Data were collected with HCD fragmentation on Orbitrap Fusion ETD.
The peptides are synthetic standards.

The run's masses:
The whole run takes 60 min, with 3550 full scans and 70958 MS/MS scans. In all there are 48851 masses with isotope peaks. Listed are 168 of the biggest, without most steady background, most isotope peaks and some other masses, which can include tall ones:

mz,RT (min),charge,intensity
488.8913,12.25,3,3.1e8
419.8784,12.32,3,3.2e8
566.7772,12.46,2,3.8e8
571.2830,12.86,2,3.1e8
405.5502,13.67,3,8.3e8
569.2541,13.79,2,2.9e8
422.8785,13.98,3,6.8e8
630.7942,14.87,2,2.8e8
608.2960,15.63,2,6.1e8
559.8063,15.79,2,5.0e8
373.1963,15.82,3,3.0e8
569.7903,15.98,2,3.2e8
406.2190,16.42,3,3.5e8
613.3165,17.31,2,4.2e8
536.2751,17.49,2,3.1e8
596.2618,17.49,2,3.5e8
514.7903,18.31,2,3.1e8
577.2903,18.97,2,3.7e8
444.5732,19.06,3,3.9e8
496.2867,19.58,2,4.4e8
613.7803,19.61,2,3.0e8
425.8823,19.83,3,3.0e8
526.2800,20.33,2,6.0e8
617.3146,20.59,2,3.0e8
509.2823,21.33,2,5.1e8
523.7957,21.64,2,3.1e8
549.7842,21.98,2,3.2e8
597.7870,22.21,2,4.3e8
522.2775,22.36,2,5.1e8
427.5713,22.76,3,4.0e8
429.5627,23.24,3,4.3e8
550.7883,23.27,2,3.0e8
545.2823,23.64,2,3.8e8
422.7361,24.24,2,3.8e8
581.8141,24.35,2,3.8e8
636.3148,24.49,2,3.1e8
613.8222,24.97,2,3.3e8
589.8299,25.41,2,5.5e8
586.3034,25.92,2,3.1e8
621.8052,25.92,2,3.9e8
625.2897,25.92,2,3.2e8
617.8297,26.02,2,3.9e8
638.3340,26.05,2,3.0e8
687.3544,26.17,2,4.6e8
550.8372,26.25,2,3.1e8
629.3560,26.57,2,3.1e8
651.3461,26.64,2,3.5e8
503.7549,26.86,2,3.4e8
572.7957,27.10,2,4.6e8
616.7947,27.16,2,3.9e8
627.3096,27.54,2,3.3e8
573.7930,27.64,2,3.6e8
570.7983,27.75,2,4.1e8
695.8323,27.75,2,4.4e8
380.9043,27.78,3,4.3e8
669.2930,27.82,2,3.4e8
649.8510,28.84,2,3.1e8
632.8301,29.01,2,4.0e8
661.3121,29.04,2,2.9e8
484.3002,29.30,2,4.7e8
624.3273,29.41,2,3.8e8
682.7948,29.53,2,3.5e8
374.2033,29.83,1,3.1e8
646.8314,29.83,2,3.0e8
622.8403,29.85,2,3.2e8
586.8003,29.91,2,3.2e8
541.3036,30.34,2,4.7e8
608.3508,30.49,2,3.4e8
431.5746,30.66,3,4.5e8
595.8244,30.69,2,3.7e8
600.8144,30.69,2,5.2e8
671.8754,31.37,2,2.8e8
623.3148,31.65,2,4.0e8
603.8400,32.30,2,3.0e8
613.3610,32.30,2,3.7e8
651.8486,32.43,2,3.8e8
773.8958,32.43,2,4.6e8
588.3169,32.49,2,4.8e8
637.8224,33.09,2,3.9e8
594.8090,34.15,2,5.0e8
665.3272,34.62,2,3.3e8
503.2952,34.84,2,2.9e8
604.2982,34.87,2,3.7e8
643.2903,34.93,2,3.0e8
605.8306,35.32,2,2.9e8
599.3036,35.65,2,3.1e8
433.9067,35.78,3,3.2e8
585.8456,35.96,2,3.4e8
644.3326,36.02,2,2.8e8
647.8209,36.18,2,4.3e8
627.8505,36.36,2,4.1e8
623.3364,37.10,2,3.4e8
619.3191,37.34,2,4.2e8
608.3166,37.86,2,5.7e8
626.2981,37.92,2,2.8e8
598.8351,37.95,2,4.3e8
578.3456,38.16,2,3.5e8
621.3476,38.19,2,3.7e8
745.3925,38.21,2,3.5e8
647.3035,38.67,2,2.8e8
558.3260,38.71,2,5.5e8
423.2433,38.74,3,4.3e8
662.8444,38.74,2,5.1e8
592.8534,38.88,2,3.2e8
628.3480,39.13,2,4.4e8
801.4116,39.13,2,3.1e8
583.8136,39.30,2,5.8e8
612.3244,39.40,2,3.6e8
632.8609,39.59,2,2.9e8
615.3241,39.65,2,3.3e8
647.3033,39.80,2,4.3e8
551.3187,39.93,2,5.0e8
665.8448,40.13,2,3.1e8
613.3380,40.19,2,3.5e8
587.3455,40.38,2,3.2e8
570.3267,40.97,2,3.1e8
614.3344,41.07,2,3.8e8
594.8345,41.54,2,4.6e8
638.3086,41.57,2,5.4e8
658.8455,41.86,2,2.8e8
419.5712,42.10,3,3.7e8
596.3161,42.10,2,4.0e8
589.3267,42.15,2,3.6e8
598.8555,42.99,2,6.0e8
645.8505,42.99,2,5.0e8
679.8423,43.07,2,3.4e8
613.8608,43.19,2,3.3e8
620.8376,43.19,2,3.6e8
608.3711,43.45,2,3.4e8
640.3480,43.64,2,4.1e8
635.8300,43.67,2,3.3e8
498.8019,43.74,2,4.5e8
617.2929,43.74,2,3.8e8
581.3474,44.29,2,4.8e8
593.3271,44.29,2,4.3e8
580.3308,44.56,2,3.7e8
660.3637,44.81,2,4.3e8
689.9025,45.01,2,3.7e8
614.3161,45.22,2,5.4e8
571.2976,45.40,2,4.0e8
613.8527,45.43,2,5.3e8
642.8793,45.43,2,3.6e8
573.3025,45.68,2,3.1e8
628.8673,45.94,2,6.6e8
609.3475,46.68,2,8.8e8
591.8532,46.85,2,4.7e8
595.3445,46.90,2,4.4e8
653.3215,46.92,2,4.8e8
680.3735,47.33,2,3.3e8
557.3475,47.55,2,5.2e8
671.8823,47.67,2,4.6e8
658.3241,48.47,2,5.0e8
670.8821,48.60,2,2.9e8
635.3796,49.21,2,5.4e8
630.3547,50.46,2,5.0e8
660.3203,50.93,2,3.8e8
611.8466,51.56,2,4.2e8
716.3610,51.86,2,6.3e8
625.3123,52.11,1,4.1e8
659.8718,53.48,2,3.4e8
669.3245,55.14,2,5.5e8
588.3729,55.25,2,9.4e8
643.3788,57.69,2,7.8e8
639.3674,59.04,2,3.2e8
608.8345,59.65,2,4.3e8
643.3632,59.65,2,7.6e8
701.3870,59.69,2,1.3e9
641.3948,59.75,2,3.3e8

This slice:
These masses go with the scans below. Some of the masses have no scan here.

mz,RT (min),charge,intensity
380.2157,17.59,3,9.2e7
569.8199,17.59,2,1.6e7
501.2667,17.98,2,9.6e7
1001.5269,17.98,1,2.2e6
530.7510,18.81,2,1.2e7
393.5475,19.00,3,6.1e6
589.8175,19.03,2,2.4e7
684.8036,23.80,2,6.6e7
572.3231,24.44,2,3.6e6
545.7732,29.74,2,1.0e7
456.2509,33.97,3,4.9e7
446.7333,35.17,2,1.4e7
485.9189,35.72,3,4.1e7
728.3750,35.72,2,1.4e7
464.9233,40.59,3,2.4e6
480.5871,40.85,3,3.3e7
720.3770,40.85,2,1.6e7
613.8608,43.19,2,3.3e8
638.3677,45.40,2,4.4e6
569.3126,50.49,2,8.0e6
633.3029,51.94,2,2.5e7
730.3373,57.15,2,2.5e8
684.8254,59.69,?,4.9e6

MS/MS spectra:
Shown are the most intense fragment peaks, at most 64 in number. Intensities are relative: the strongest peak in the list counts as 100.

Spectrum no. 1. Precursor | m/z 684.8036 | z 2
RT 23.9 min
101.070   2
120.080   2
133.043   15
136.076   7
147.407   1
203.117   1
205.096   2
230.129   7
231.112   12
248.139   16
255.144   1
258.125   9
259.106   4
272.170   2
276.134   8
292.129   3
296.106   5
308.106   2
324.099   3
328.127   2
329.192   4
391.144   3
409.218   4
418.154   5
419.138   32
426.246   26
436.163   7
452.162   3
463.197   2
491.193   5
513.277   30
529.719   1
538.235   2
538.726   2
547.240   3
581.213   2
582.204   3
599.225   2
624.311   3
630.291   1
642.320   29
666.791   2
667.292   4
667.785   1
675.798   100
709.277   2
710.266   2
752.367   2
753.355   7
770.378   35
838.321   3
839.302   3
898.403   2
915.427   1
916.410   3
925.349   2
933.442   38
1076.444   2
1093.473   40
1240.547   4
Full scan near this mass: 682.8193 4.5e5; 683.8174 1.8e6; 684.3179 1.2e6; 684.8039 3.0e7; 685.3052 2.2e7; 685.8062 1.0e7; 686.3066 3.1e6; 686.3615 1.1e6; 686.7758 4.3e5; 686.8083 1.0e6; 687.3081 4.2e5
Matches:
1) QFC[Carbamidomethyl]YQESPGPR	0.99
Peak annotations:
272.170: y2 +PR
329.192: y3 +G
426.246: y4 +P
513.277: y5 +S
642.320: y6 +E
770.378: y7 +Q
933.442: y8 +Y
1093.473: y9 +C[Carbamidomethyl]
547.240: y9(2+)
1240.547: y10 +F
276.134: b2 +QF
436.163: b3 +C[Carbamidomethyl]
599.225: b4 +Y
255.144: y2-NH3
409.218: y4-NH3
624.311: y6-H2O
752.367: y7-H2O
753.355: y7-NH3
915.427: y8-H2O
916.410: y8-NH3
1076.444: y9-NH3
538.235: y9-H2O(2+)
538.726: y9-NH3(2+)
258.125: b2-H2O
259.106: b2-NH3
418.154: b3-H2O
419.138: b3-NH3
581.213: b4-H2O
582.204: b4-NH3
709.277: b5-H2O
710.266: b5-NH3
838.321: b6-H2O
839.302: b6-NH3
925.349: b7-H2O
101.070: a1
248.139: a2
675.798: precursor-H2O(2+)
292.129: internal YQ
296.106: internal C[Carbamidomethyl]Y-CO
308.106: internal FC[Carbamidomethyl]
324.099: internal C[Carbamidomethyl]Y
452.162: internal C[Carbamidomethyl]YQ
120.080: Imm-F
133.043: Imm-C(cam)
136.076: Imm-Y

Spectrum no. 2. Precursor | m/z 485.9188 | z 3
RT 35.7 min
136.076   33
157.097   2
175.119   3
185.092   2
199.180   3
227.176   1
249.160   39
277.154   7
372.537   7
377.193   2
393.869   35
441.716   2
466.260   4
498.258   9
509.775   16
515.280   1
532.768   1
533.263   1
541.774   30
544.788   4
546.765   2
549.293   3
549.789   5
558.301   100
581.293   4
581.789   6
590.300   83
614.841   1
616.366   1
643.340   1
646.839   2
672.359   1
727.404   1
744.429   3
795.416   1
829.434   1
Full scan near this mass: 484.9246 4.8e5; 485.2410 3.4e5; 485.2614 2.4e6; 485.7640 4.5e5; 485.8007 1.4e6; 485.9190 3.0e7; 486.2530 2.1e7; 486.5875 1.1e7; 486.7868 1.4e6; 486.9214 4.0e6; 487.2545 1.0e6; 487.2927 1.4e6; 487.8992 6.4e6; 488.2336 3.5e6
Matches:
1) YLPSLEM[Oxidation]FRQR	0.99
Peak annotations:
175.119: y1 +R
377.193: y5(2+)
441.716: y6(2+) +E
498.258: y7(2+) +L
541.774: y8(2+) +S
590.300: y9(2+) +P
393.869: y9(3+)
646.839: y10(2+) +L
277.154: b2 +YL
466.260: y7-CH4SO(2+)
509.775: y8-CH4SO(2+)
532.768: y8-H2O(2+)
533.263: y8-NH3(2+)
558.301: y9-CH4SO(2+)
581.293: y9-H2O(2+)
581.789: y9-NH3(2+)
614.841: y10-CH4SO(2+)
249.160: a2
157.097: internal PS-CO
185.092: internal PS
136.076: Imm-Y

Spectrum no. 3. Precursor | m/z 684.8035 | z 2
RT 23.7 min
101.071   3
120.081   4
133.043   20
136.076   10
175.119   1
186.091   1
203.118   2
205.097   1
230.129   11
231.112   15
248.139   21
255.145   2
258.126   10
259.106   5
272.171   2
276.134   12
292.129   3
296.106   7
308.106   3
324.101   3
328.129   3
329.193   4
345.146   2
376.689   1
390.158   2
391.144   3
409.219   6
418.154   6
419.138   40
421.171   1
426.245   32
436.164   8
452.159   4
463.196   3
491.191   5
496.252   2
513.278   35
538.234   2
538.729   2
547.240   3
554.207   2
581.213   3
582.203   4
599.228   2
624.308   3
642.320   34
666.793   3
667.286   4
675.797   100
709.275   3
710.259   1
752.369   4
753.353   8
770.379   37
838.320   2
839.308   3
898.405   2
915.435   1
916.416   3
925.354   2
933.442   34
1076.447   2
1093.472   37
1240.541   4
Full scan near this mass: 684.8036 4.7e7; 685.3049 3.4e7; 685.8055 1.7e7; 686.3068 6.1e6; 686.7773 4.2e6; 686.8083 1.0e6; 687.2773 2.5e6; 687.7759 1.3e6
The same precursor as scan 1 and at about the same time. Shared peaks include scan 1's y4, y5, y6, y7, y8, y9, y9(2+) and y10.
Matches:
1) QFC[Carbamidomethyl]YQESPGPR	0.99
Peak annotations:
175.119: y1 +R
272.171: y2 +P
329.193: y3 +G
426.245: y4 +P
513.278: y5 +S
642.320: y6 +E
770.379: y7 +Q
933.442: y8 +Y
1093.472: y9 +C[Carbamidomethyl]
547.240: y9(2+)
1240.541: y10 +F
276.134: b2 +QF
436.164: b3 +C[Carbamidomethyl]
599.228: b4 +Y
255.145: y2-NH3
409.219: y4-NH3
496.252: y5-NH3
624.308: y6-H2O
752.369: y7-H2O
753.353: y7-NH3
376.689: y7-H2O(2+)
915.435: y8-H2O
916.416: y8-NH3
1076.447: y9-NH3
538.234: y9-H2O(2+)
538.729: y9-NH3(2+)
258.126: b2-H2O
259.106: b2-NH3
418.154: b3-H2O
419.138: b3-NH3
581.213: b4-H2O
582.203: b4-NH3
709.275: b5-H2O
710.259: b5-NH3
838.320: b6-H2O
839.308: b6-NH3
925.354: b7-H2O
101.071: a1
248.139: a2
675.797: precursor-H2O(2+)
292.129: internal YQ
296.106: internal C[Carbamidomethyl]Y-CO
308.106: internal FC[Carbamidomethyl]
324.101: internal C[Carbamidomethyl]Y
421.171: internal YQE
452.159: internal C[Carbamidomethyl]YQ
120.081: Imm-F
133.043: Imm-C(cam)
136.076: Imm-Y

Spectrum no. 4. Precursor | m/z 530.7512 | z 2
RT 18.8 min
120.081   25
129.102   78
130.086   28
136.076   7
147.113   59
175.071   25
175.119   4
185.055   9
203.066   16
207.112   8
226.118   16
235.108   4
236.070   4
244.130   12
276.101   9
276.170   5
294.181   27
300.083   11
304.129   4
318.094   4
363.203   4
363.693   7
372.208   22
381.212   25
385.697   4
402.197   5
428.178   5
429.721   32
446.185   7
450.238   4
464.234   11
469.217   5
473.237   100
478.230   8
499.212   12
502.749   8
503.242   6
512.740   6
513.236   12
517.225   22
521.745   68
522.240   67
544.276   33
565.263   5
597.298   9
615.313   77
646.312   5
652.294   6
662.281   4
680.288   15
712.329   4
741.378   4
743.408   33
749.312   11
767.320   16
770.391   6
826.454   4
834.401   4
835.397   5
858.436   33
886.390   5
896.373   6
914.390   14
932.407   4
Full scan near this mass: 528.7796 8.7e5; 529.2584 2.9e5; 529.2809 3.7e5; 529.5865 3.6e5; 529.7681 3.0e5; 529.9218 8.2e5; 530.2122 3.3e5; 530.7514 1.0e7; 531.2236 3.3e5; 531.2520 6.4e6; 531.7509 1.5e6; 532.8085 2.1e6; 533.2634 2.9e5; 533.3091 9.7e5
Matches:
1) DSDKAYSFK	0.99
Peak annotations:
147.113: y1 +K
294.181: y2 +F
381.212: y3 +S
544.276: y4 +Y
615.313: y5 +A
743.408: y6 +K
372.208: y6(2+)
858.436: y7 +D
429.721: y7(2+)
473.237: y8(2+) +S
203.066: b2 +DS
318.094: b3 +D
446.185: b4 +K
517.225: b5 +A
680.288: b6 +Y
767.320: b7 +S
914.390: b8 +F
129.102: y1-H2O
130.086: y1-NH3
276.170: y2-H2O
363.203: y3-H2O
597.298: y5-H2O
363.693: y6-NH3(2+)
464.234: y8-H2O(2+)
185.055: b2-H2O
300.083: b3-H2O
428.178: b4-H2O
499.212: b5-H2O
662.281: b6-H2O
749.312: b7-H2O
896.373: b8-H2O
175.071: a2
652.294: a6
886.390: a8
521.745: precursor-H2O(2+)
522.240: precursor-NH3(2+)
207.112: internal AY-CO
235.108: internal AY
244.130: internal DK
402.197: internal SDKA
450.238: internal KAYS
478.230: internal DKAY
120.081: Imm-F
136.076: Imm-Y

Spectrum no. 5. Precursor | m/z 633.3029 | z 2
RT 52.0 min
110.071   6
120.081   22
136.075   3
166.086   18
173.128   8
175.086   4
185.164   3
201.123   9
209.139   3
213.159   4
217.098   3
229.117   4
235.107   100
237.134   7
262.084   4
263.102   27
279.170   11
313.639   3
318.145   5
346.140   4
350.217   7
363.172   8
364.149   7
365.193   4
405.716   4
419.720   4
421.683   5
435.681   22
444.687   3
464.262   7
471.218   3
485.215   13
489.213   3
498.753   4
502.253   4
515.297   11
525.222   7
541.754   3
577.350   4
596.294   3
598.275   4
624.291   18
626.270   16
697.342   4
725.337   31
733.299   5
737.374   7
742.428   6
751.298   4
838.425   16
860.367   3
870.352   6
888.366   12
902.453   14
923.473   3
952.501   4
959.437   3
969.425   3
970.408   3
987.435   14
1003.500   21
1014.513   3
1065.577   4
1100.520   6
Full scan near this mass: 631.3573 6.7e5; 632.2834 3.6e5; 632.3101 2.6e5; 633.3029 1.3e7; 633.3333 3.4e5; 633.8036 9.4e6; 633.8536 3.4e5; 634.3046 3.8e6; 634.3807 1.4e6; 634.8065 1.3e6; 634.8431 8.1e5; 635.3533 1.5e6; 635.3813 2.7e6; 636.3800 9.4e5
Matches:
1) DFTC[Carbamidomethyl]NLHVLF	0.99
Peak annotations:
166.086: y1 +F
279.170: y2 +L
515.297: y4 +HV
742.428: y6 +NL
902.453: y7 +C[Carbamidomethyl]
1003.500: y8 +T
502.253: y8(2+)
263.102: b2 +DF
364.149: b3 +T
888.366: b7
444.687: b7(2+)
987.435: b8 +V
1100.520: b9 +L
346.140: b3-H2O
733.299: b6-H2O
870.352: b7-H2O
435.681: b7-H2O(2+)
969.425: b8-H2O
970.408: b8-NH3
485.215: b8-H2O(2+)
541.754: b9-H2O(2+)
235.107: a2
860.367: a7
959.437: a8
624.291: precursor-H2O(2+)
185.164: internal VL-CO
209.139: internal HV-CO
213.159: internal VL
237.134: internal HV
262.084: internal TC[Carbamidomethyl]
350.217: internal LHV
365.193: internal NLH
464.262: internal NLHV
489.213: internal TC[Carbamidomethyl]NL
525.222: internal C[Carbamidomethyl]NLH
110.071: Imm-H
120.081: Imm-F

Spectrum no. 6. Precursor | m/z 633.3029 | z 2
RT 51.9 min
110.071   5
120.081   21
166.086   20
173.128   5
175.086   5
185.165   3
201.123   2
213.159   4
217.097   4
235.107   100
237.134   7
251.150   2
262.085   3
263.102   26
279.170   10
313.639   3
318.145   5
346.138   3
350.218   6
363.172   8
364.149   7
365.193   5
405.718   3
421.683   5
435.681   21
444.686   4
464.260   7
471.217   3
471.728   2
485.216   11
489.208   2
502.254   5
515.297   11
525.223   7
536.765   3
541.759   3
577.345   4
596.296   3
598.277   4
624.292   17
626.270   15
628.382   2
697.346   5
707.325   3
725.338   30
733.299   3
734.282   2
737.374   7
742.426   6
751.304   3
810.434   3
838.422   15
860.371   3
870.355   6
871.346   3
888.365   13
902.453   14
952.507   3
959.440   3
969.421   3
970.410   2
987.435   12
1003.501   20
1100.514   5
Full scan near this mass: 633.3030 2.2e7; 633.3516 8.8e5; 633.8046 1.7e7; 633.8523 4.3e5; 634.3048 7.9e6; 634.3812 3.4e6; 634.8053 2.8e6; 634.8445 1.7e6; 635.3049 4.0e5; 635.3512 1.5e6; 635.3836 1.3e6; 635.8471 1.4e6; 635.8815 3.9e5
Same precursor as scan 5 and at about the same time. Shared peaks include that scan's b9, y1, y2, y4, y6, y7, y8 and y8(2+).
Matches:
1) DFTC[Carbamidomethyl]NLHVLF	0.99
Peak annotations:
166.086: y1 +F
279.170: y2 +L
515.297: y4 +HV
628.382: y5 +L
742.426: y6 +N
902.453: y7 +C[Carbamidomethyl]
1003.501: y8 +T
502.254: y8(2+)
263.102: b2 +DF
364.149: b3 +T
751.304: b6 +C[Carbamidomethyl]NL
888.365: b7 +H
444.686: b7(2+)
987.435: b8 +V
1100.514: b9 +L
346.138: b3-H2O
733.299: b6-H2O
734.282: b6-NH3
870.355: b7-H2O
871.346: b7-NH3
435.681: b7-H2O(2+)
969.421: b8-H2O
970.410: b8-NH3
485.216: b8-H2O(2+)
541.759: b9-H2O(2+)
235.107: a2
860.371: a7
959.440: a8
624.292: precursor-H2O(2+)
185.165: internal VL-CO
213.159: internal VL
237.134: internal HV
251.150: internal LH
262.085: internal TC[Carbamidomethyl]
350.218: internal LHV
365.193: internal NLH
464.260: internal NLHV
489.208: internal TC[Carbamidomethyl]NL
525.223: internal C[Carbamidomethyl]NLH
110.071: Imm-H
120.081: Imm-F

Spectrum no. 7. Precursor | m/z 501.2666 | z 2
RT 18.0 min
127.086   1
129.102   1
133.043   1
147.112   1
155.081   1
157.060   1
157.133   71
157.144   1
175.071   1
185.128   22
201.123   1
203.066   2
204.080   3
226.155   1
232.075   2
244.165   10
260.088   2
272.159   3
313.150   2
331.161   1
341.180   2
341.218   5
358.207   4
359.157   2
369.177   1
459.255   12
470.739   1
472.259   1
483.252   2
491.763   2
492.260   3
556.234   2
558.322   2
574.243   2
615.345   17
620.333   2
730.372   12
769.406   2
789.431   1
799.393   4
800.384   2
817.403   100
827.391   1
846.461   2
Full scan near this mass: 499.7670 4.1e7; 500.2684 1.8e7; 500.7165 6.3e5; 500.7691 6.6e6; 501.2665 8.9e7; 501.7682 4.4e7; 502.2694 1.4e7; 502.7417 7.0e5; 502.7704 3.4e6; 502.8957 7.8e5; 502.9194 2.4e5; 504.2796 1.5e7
Matches:
1) AISDGVTNPK	0.99
Peak annotations:
147.112: y1 +K
244.165: y2 +P
358.207: y3 +N
459.255: y4 +T
558.322: y5 +V
615.345: y6 +G
730.372: y7 +D
817.403: y8 +S
185.128: b2 +AI
272.159: b3 +S
129.102: y1-H2O
226.155: y2-H2O
341.180: y3-NH3
799.393: y8-H2O
800.384: y8-NH3
369.177: b4-H2O
157.133: a2
492.260: precursor-H2O(2+)
175.071: internal SD-CO
201.123: internal IS
203.066: internal SD
260.088: internal SDG
313.150: internal TNP
359.157: internal SDGV

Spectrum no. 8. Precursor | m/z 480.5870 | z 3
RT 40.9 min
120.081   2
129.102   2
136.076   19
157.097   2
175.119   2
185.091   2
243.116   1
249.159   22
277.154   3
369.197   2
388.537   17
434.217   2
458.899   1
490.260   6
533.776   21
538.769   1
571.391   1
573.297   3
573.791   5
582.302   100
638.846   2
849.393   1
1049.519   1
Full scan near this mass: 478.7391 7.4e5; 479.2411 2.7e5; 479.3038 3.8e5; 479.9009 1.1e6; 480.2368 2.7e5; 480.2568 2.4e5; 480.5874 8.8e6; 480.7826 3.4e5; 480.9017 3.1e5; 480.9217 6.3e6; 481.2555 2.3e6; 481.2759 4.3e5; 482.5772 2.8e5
Relative to scan 2, the neutral mass is about 16.00 Da lighter. Shared peaks include that scan's b2 and y1. Moved by the same mass, divided by the ion's charge: scan 2's y5(2+) to 369.197, y7(2+) to 490.260, y8(2+) to 533.776, y9(2+) to 582.302, y9(3+) to 388.537.
Matches:
1) YLPSLEMFRQR	0.99
Peak annotations:
175.119: y1 +R
369.197: y5(2+)
490.260: y7(2+) +LE
533.776: y8(2+) +S
582.302: y9(2+) +P
388.537: y9(3+)
638.846: y10(2+) +L
277.154: b2 +YL
1049.519: y8-NH3
573.297: y9-H2O(2+)
573.791: y9-NH3(2+)
249.159: a2
157.097: internal PS-CO
185.091: internal PS
120.081: Imm-F
136.076: Imm-Y

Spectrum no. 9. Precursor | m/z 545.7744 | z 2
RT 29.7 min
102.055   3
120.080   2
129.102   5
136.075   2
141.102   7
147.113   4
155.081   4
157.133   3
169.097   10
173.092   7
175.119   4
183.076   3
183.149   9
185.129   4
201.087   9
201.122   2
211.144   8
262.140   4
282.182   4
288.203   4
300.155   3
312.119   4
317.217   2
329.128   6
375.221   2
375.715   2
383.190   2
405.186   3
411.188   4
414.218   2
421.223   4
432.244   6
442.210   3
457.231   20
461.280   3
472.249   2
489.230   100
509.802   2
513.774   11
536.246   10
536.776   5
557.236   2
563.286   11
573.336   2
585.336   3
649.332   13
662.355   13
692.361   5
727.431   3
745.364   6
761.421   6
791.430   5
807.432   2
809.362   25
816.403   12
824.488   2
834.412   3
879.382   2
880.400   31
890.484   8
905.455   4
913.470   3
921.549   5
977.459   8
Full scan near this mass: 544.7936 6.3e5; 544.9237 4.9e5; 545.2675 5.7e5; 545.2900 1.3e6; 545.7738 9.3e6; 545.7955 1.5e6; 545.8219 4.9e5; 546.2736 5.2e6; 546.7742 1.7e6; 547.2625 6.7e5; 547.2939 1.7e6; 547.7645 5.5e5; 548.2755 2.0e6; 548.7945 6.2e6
Matches:
1) LPAC[Carbamidomethyl]LDM[Oxidation]VR	0.99
Peak annotations:
175.119: y1 +R
421.223: y3 +M[Oxidation]V
536.246: y4 +D
649.332: y5 +L
809.362: y6 +C[Carbamidomethyl]
405.186: y6(2+)
880.400: y7 +A
977.459: y8 +P
489.230: y8(2+)
211.144: b2 +LP
282.182: b3 +A
442.210: b4 +C[Carbamidomethyl]
472.249: y4-CH4SO
585.336: y5-CH4SO
745.364: y6-CH4SO
816.403: y7-CH4SO
457.231: y8-CH4SO(2+)
183.149: a2
414.218: a4
513.774: precursor-CH4SO(2+)
141.102: internal PA-CO
169.097: internal PA
329.128: internal PAC[Carbamidomethyl]
557.236: internal PAC[Carbamidomethyl]LD

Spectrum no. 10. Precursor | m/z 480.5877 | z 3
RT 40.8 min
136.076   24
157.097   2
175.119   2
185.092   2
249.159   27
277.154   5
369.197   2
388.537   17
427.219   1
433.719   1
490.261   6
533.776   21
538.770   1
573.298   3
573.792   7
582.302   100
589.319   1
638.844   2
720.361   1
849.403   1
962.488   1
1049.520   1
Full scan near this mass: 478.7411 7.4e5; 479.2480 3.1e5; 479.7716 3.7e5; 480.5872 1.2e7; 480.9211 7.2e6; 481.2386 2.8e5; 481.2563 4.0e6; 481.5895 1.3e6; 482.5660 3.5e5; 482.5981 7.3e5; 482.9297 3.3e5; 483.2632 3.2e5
The same precursor as scan 8 and at about the same time. The peaks in common include scan 8's b2, y1, y5(2+), y7(2+), y8(2+), y9(2+), y9(3+) and y10(2+).
Matches:
1) YLPSLEMFRQR	0.99
Peak annotations:
175.119: y1 +R
369.197: y5(2+)
433.719: y6(2+) +E
490.261: y7(2+) +L
533.776: y8(2+) +S
582.302: y9(2+) +P
388.537: y9(3+)
638.844: y10(2+) +L
277.154: b2 +YL
589.319: y4-NH3
720.361: y5-NH3
849.403: y6-NH3
962.488: y7-NH3
1049.520: y8-NH3
573.298: y9-H2O(2+)
573.792: y9-NH3(2+)
249.159: a2
157.097: internal PS-CO
185.092: internal PS
427.219: internal PSLE
136.076: Imm-Y

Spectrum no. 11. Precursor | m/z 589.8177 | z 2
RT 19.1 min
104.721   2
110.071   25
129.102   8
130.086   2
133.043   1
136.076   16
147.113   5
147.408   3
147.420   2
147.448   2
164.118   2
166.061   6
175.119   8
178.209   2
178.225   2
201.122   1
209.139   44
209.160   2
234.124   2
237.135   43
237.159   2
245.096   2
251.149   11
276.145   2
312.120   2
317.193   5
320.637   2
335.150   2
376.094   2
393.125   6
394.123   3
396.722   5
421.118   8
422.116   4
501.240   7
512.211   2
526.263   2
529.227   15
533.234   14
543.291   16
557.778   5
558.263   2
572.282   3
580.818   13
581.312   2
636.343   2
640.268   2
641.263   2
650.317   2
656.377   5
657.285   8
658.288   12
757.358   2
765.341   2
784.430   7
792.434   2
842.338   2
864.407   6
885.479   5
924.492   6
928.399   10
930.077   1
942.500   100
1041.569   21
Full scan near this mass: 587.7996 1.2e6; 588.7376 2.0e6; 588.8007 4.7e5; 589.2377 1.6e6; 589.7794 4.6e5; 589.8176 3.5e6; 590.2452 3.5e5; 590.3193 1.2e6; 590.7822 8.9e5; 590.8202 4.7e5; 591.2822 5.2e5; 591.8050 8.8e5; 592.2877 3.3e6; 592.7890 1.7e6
Matches:
1) HVGTQLPEAAR	0.99
Peak annotations:
175.119: y1 +R
317.193: y3 +AA
543.291: y5 +PE
656.377: y6 +L
784.430: y7 +Q
885.479: y8 +T
942.500: y9 +G
1041.569: y10 +V
237.135: b2 +HV
636.343: b6
526.263: y5-NH3
924.492: y9-H2O
276.145: b3-H2O
209.139: a2
580.818: precursor-H2O(2+)
110.071: Imm-H
581.312: precursor-H2O(2+)+i

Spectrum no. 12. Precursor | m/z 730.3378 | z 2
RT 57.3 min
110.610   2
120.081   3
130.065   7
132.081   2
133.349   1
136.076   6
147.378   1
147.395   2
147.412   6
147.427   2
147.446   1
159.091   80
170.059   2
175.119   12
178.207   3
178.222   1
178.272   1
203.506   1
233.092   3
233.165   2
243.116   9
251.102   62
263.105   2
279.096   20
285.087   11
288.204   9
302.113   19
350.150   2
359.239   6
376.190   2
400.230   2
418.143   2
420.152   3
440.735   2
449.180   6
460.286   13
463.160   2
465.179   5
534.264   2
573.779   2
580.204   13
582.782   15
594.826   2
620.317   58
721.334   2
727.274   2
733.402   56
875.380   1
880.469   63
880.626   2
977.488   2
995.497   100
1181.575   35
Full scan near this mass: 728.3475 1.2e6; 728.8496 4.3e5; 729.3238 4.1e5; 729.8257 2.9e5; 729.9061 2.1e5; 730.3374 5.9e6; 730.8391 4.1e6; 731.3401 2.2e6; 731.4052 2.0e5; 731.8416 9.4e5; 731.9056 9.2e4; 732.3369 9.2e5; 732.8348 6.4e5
Matches:
1) DYWDFLC[Carbamidomethyl]TALR	0.99
Peak annotations:
175.119: y1 +R
288.204: y2 +L
359.239: y3 +A
460.286: y4 +T
620.317: y5 +C[Carbamidomethyl]
733.402: y6 +L
880.469: y7 +F
440.735: y7(2+)
995.497: y8 +D
1181.575: y9 +W
279.096: b2 +DY
465.179: b3 +W
580.204: b4 +D
727.274: b5 +F
977.488: y8-H2O
582.782: y9-NH3(2+)
251.102: a2
721.334: precursor-H2O(2+)
263.105: internal DF
302.113: internal WD
350.150: internal YW
376.190: internal DFL
449.180: internal WDF
120.081: Imm-F
136.076: Imm-Y
159.091: Imm-W

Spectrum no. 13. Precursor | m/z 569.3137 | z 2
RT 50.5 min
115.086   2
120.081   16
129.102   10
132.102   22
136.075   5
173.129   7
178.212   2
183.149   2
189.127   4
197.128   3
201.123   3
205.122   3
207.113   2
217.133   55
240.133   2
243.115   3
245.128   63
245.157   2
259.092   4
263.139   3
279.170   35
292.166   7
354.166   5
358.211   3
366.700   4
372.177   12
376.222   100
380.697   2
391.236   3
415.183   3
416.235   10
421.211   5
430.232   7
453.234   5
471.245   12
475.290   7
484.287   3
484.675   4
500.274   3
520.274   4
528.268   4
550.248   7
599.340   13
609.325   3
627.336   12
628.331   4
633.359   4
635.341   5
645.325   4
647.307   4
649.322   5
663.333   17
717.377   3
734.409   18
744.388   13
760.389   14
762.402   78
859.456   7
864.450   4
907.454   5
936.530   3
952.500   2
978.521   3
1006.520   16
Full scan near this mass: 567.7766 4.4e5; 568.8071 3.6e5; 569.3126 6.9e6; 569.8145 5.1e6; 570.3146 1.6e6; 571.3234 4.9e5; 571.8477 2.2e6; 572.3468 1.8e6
Matches:
1) YKEELVPFL	0.99
Peak annotations:
132.102: y1 +L
279.170: y2 +F
376.222: y3 +P
475.290: y4 +V
292.166: b2 +YK
421.211: b3 +E
550.248: b4 +E
663.333: b5 +L
762.402: b6 +V
859.456: b7 +P
430.232: b7(2+)
1006.520: b8 +F
358.211: y3-H2O
645.325: b5-H2O
744.388: b6-H2O
635.341: a5
734.409: a6
978.521: a8
197.128: internal VP
217.133: internal PF-CO
245.128: internal PF
259.092: internal EE
354.166: internal EEL-H2O
372.177: internal EEL
471.245: internal EELV
500.274: internal KEEL
120.081: Imm-F
136.075: Imm-Y

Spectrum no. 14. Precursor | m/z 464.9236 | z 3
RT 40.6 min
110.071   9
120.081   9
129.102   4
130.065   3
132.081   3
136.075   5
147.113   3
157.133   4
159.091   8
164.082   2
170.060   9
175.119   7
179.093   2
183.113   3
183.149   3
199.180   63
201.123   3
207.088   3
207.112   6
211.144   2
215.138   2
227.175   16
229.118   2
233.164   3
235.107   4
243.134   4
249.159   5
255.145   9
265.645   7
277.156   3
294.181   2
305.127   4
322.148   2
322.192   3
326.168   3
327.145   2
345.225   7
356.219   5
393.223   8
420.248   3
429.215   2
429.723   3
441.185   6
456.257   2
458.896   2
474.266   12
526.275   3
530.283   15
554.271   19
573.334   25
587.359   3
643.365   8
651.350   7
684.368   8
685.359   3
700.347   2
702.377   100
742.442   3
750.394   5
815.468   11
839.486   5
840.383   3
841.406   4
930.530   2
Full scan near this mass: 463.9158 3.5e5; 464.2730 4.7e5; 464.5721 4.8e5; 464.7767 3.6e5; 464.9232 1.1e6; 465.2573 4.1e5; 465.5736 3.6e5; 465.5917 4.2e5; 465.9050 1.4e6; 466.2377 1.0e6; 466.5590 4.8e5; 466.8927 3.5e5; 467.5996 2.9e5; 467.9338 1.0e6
Matches:
1) [Delta:H(2)C(2)]-HYNIPVIHAFR	0.85
Peak annotations:
175.119: y1 +R
322.192: y2 +F
393.223: y3 +A
530.283: y4 +H
265.645: y4(2+)
643.365: y5 +I
742.442: y6 +V
839.486: y7 +P
420.248: y7(2+)
164.082: b1 +[Delta:H(2)C(2)]-H
327.145: b2 +Y
441.185: b3 +N
554.271: b4 +I
326.168: b5(2+) +P
750.394: b6 +V
526.275: a4
110.071: Imm-H
120.081: Imm-F
136.075: Imm-Y

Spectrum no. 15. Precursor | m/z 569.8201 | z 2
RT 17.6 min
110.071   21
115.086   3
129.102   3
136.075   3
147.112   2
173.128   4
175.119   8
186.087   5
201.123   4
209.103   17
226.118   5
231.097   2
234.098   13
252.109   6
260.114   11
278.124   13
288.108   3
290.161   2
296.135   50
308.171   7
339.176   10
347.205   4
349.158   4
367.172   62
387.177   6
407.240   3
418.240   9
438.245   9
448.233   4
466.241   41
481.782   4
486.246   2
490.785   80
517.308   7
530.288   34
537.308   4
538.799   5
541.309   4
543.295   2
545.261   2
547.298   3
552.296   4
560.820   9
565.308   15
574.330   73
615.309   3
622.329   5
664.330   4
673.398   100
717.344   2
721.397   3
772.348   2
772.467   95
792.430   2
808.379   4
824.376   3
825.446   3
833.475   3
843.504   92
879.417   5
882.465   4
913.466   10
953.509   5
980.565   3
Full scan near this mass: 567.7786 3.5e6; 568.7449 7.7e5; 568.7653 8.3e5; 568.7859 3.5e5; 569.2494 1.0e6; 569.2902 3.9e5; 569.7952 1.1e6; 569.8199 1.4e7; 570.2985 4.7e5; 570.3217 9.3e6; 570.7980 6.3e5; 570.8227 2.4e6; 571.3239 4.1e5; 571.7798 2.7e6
Matches:
1) GTHAVVGVATAR	0.99
Peak annotations:
175.119: y1 +R
347.205: y3 +TA
418.240: y4 +A
517.308: y5 +V
574.330: y6 +G
673.398: y7 +V
772.467: y8 +V
843.504: y9 +A
980.565: y10 +H
490.785: y10(2+)
541.309: y11(2+) +T
296.135: b3 +GTH
367.172: b4 +A
466.241: b5 +V
565.308: b6 +V
622.329: b7 +G
721.397: b8 +V
792.430: b9 +A
481.782: y10-H2O(2+)
278.124: b3-H2O
349.158: b4-H2O
448.233: b5-H2O
547.298: b6-H2O
339.176: a4
438.245: a5
537.308: a6
209.103: internal HA
308.171: internal HAV
407.240: internal HAVV
110.071: Imm-H

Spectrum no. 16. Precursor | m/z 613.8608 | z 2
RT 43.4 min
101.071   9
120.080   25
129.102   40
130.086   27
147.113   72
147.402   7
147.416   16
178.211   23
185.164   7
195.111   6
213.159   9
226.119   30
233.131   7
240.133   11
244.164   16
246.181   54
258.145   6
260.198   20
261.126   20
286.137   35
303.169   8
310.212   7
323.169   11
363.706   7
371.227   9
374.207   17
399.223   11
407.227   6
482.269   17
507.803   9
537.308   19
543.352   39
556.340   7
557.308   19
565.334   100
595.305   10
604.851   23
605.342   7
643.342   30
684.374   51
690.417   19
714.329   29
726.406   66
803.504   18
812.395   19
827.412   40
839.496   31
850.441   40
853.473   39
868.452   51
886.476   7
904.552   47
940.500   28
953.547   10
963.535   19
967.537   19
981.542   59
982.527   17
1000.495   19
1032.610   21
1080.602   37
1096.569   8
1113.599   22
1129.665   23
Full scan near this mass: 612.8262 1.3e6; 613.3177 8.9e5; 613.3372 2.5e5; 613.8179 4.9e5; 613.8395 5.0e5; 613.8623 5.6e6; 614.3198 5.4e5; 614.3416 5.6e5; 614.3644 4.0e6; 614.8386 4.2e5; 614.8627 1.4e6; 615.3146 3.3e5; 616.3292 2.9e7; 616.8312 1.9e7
Matches:
1) PPQTLFPSIVK	0.99
Peak annotations:
147.113: y1 +K
246.181: y2 +V
543.352: y5 +PSI
690.417: y6 +F
803.504: y7 +L
904.552: y8 +T
1032.610: y9 +Q
1129.665: y10 +P
565.334: y10(2+)
195.111: b2 +PP
323.169: b3 +Q
537.308: b5 +TL
684.374: b6 +F
868.452: b8 +PS
981.542: b9 +I
1080.602: b10 +V
129.102: y1-H2O
130.086: y1-NH3
507.803: y9-H2O(2+)
556.340: y10-H2O(2+)
850.441: b8-H2O
963.535: b9-H2O
953.547: a9
604.851: precursor-H2O(2+)
605.342: precursor-NH3(2+)
185.164: internal IV-CO
213.159: internal IV
226.119: internal PQ
101.071: Imm-Q
120.080: Imm-F

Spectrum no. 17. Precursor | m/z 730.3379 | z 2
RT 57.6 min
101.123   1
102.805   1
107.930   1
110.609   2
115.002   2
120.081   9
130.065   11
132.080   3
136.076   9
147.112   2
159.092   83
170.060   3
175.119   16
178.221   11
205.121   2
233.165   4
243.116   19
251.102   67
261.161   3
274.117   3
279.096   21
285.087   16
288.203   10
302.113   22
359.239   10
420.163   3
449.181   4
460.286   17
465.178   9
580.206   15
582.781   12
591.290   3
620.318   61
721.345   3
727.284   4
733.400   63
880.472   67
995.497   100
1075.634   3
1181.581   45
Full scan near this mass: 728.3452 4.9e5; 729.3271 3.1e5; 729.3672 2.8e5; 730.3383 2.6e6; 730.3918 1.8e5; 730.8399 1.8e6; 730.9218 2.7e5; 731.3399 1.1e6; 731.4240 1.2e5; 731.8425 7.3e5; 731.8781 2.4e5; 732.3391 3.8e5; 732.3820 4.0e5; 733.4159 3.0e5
Same precursor as scan 12 and at about the same time. The peaks in common include that scan's y2, y3, y4, y5, y6, y7, y8 and y9.
Matches:
1) DYWDFLC[Carbamidomethyl]TALR	0.99
Peak annotations:
175.119: y1 +R
288.203: y2 +L
359.239: y3 +A
460.286: y4 +T
620.318: y5 +C[Carbamidomethyl]
733.400: y6 +L
880.472: y7 +F
995.497: y8 +D
1181.581: y9 +W
591.290: y9(2+)
279.096: b2 +DY
465.178: b3 +W
580.206: b4 +D
727.284: b5 +F
582.781: y9-NH3(2+)
251.102: a2
233.165: internal FL-CO
261.161: internal FL
274.117: internal LC[Carbamidomethyl]
302.113: internal WD
449.181: internal WDF
120.081: Imm-F
136.076: Imm-Y
159.092: Imm-W

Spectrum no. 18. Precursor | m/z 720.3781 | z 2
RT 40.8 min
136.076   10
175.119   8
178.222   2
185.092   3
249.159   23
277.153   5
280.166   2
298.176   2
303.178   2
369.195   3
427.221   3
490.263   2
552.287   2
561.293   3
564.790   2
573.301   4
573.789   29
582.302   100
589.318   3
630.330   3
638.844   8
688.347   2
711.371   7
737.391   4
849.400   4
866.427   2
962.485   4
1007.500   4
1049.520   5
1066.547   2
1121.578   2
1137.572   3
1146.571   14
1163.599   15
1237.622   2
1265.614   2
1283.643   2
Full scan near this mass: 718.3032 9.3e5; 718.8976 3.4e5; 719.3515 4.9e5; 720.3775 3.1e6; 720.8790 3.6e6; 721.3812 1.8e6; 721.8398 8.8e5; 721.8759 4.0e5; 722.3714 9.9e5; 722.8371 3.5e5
The same neutral mass as scan 10, in a different charge state and at about the same time. Recurring here: scan 10's b2, y1, y5(2+), y7(2+), y9(2+) and y10(2+).
Matches:
1) YLPSLEMFRQR	0.99
Peak annotations:
175.119: y1 +R
303.178: y2 +Q
737.391: y5 +MFR
369.195: y5(2+)
866.427: y6 +E
490.263: y7(2+) +L
1066.547: y8 +S
1163.599: y9 +P
582.302: y9(2+)
638.844: y10(2+) +L
277.153: b2 +YL
1137.572: b9
1265.614: b10 +Q
589.318: y4-NH3
849.400: y6-NH3
962.485: y7-NH3
1049.520: y8-NH3
1146.571: y9-NH3
573.301: y9-H2O(2+)
573.789: y9-NH3(2+)
630.330: y10-NH3(2+)
249.159: a2
1237.622: a10
711.371: precursor-H2O(2+)
185.092: internal PS
280.166: internal LPS-H2O
298.176: internal LPS
427.221: internal PSLE
136.076: Imm-Y

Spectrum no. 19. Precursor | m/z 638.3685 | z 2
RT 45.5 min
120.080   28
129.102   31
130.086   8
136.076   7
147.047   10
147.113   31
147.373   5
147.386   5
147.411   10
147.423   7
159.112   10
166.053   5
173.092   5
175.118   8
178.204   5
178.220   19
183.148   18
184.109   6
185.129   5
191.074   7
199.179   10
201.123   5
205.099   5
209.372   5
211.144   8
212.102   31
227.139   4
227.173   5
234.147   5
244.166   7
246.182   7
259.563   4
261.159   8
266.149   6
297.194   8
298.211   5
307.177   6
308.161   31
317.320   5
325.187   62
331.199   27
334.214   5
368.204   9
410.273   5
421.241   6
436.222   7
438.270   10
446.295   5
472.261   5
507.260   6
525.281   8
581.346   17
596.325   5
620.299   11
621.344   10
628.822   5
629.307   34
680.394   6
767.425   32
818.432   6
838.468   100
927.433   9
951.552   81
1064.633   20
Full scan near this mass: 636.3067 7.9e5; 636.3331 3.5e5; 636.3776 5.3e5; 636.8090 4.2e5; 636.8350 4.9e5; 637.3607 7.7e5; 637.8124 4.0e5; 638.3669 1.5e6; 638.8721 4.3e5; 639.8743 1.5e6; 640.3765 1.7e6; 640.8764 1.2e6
Matches:
1) NPLIASSFSLVK	0.99
Peak annotations:
147.113: y1 +K
246.182: y2 +V
446.295: y4 +SL
680.394: y6 +SF
767.425: y7 +S
838.468: y8 +A
951.552: y9 +I
1064.633: y10 +L
581.346: y11(2+) +P
212.102: b2 +NP
325.187: b3 +L
438.270: b4 +I
129.102: y1-H2O
130.086: y1-NH3
307.177: b3-H2O
308.161: b3-NH3
421.241: b4-NH3
184.109: a2
297.194: a3
410.273: a4
183.148: internal PL-CO
185.129: internal IA
199.179: internal LI-CO
201.123: internal SL
211.144: internal PL
227.173: internal LI
298.211: internal LIA
120.080: Imm-F

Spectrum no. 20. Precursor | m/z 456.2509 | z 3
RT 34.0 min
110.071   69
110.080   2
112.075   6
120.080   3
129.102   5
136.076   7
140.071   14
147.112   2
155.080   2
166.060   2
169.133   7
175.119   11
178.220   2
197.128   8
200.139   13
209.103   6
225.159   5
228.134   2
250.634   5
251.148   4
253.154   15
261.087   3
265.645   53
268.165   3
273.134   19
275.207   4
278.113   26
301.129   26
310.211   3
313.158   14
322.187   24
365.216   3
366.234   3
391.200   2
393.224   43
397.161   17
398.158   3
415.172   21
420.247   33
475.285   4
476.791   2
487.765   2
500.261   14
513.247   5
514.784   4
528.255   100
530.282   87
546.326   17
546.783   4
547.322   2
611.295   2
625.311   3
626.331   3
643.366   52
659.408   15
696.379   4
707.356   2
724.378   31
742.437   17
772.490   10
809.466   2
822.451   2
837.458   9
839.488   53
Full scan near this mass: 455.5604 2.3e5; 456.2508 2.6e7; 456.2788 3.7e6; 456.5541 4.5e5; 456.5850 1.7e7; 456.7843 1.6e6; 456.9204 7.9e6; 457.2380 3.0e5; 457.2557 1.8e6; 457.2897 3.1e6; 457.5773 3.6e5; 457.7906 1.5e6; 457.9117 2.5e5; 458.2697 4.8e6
Against scan 14, the neutral mass is about 26.02 Da lighter. Shared peaks include scan 14's y2, y3, y4, y4(2+), y5, y6, y7 and y7(2+). Moved by the same mass, divided by the ion's charge: scan 14's b2 to 301.129, b3 to 415.172, b4 to 528.255, b5(2+) to 313.158, b6 to 724.378.
Matches:
1) HYNIPVIHAFR	0.99
Peak annotations:
175.119: y1 +R
322.187: y2 +F
393.224: y3 +A
530.282: y4 +H
265.645: y4(2+)
643.366: y5 +I
742.437: y6 +V
839.488: y7 +P
420.247: y7(2+)
476.791: y8(2+) +I
301.129: b2 +HY
415.172: b3 +N
528.255: b4 +I
625.311: b5 +P
313.158: b5(2+)
724.378: b6 +V
837.458: b7 +I
487.765: b8(2+) +H
397.161: b3-H2O
707.356: b6-NH3
273.134: a2
500.261: a4
696.379: a6
809.466: a7
169.133: internal PV-CO
197.128: internal PV
200.139: internal NI-CO
209.103: internal HA
228.134: internal NI
251.148: internal IH
278.113: internal YN
310.211: internal IPV
391.200: internal YNI
110.071: Imm-H
120.080: Imm-F
136.076: Imm-Y
398.158: b3-H2O+i

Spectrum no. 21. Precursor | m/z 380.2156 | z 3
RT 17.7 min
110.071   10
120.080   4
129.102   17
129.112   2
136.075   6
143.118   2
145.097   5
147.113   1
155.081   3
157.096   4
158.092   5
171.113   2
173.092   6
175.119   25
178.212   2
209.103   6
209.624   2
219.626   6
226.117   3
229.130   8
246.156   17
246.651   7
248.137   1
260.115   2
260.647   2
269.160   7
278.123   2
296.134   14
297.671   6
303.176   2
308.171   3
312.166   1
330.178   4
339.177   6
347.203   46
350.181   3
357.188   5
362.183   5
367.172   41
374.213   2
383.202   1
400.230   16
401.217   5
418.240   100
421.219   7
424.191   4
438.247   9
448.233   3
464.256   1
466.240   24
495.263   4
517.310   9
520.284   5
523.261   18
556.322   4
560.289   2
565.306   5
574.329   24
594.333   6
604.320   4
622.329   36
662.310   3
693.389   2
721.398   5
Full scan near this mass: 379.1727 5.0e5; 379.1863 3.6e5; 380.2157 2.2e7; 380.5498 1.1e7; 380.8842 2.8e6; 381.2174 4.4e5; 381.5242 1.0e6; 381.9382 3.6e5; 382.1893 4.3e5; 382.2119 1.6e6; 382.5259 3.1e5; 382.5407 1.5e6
The same neutral mass as scan 15, in a different charge state and at about the same time. Shared peaks include that scan's b6, b7, b8, y1, y3, y4, y5 and y6.
Matches:
1) GTHAVVGVATAR	0.99
Peak annotations:
175.119: y1 +R
246.156: y2 +A
347.203: y3 +T
418.240: y4 +A
209.624: y4(2+)
517.310: y5 +V
574.329: y6 +G
296.134: b3 +GTH
367.172: b4 +A
466.240: b5 +V
565.306: b6 +V
622.329: b7 +G
721.398: b8 +V
158.092: y1-NH3
229.130: y2-NH3
330.178: y3-NH3
400.230: y4-H2O
401.217: y4-NH3
556.322: y6-H2O
278.123: b3-H2O
448.233: b5-H2O
604.320: b7-H2O
339.177: a4
438.247: a5
594.333: a7
374.213: precursor-H2O(3+)
129.102: internal VG-CO
143.118: internal AV-CO
145.097: internal AT-CO
155.081: internal AT-H2O
157.096: internal VG
171.113: internal AV
173.092: internal AT
209.103: internal HA
308.171: internal HAV
110.071: Imm-H
129.112: Imm-R

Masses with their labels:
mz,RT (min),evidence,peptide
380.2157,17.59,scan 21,GTHAVVGVATAR
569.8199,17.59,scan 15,GTHAVVGVATAR
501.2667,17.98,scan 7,AISDGVTNPK
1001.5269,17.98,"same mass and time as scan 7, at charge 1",AISDGVTNPK
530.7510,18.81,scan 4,DSDKAYSFK
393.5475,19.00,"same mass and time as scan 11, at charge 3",HVGTQLPEAAR
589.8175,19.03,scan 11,HVGTQLPEAAR
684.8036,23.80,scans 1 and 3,QFC[Carbamidomethyl]YQESPGPR
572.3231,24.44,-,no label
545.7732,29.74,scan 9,LPAC[Carbamidomethyl]LDM[Oxidation]VR
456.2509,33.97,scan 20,HYNIPVIHAFR
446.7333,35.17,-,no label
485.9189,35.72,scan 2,YLPSLEM[Oxidation]FRQR
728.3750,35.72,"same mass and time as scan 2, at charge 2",YLPSLEM[Oxidation]FRQR
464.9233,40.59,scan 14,[Delta:H(2)C(2)]-HYNIPVIHAFR
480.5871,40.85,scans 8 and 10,YLPSLEMFRQR
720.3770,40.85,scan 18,YLPSLEMFRQR
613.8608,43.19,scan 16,PPQTLFPSIVK
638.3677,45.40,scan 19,NPLIASSFSLVK
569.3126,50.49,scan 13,YKEELVPFL
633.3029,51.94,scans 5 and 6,DFTC[Carbamidomethyl]NLHVLF
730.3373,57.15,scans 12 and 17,DYWDFLC[Carbamidomethyl]TALR
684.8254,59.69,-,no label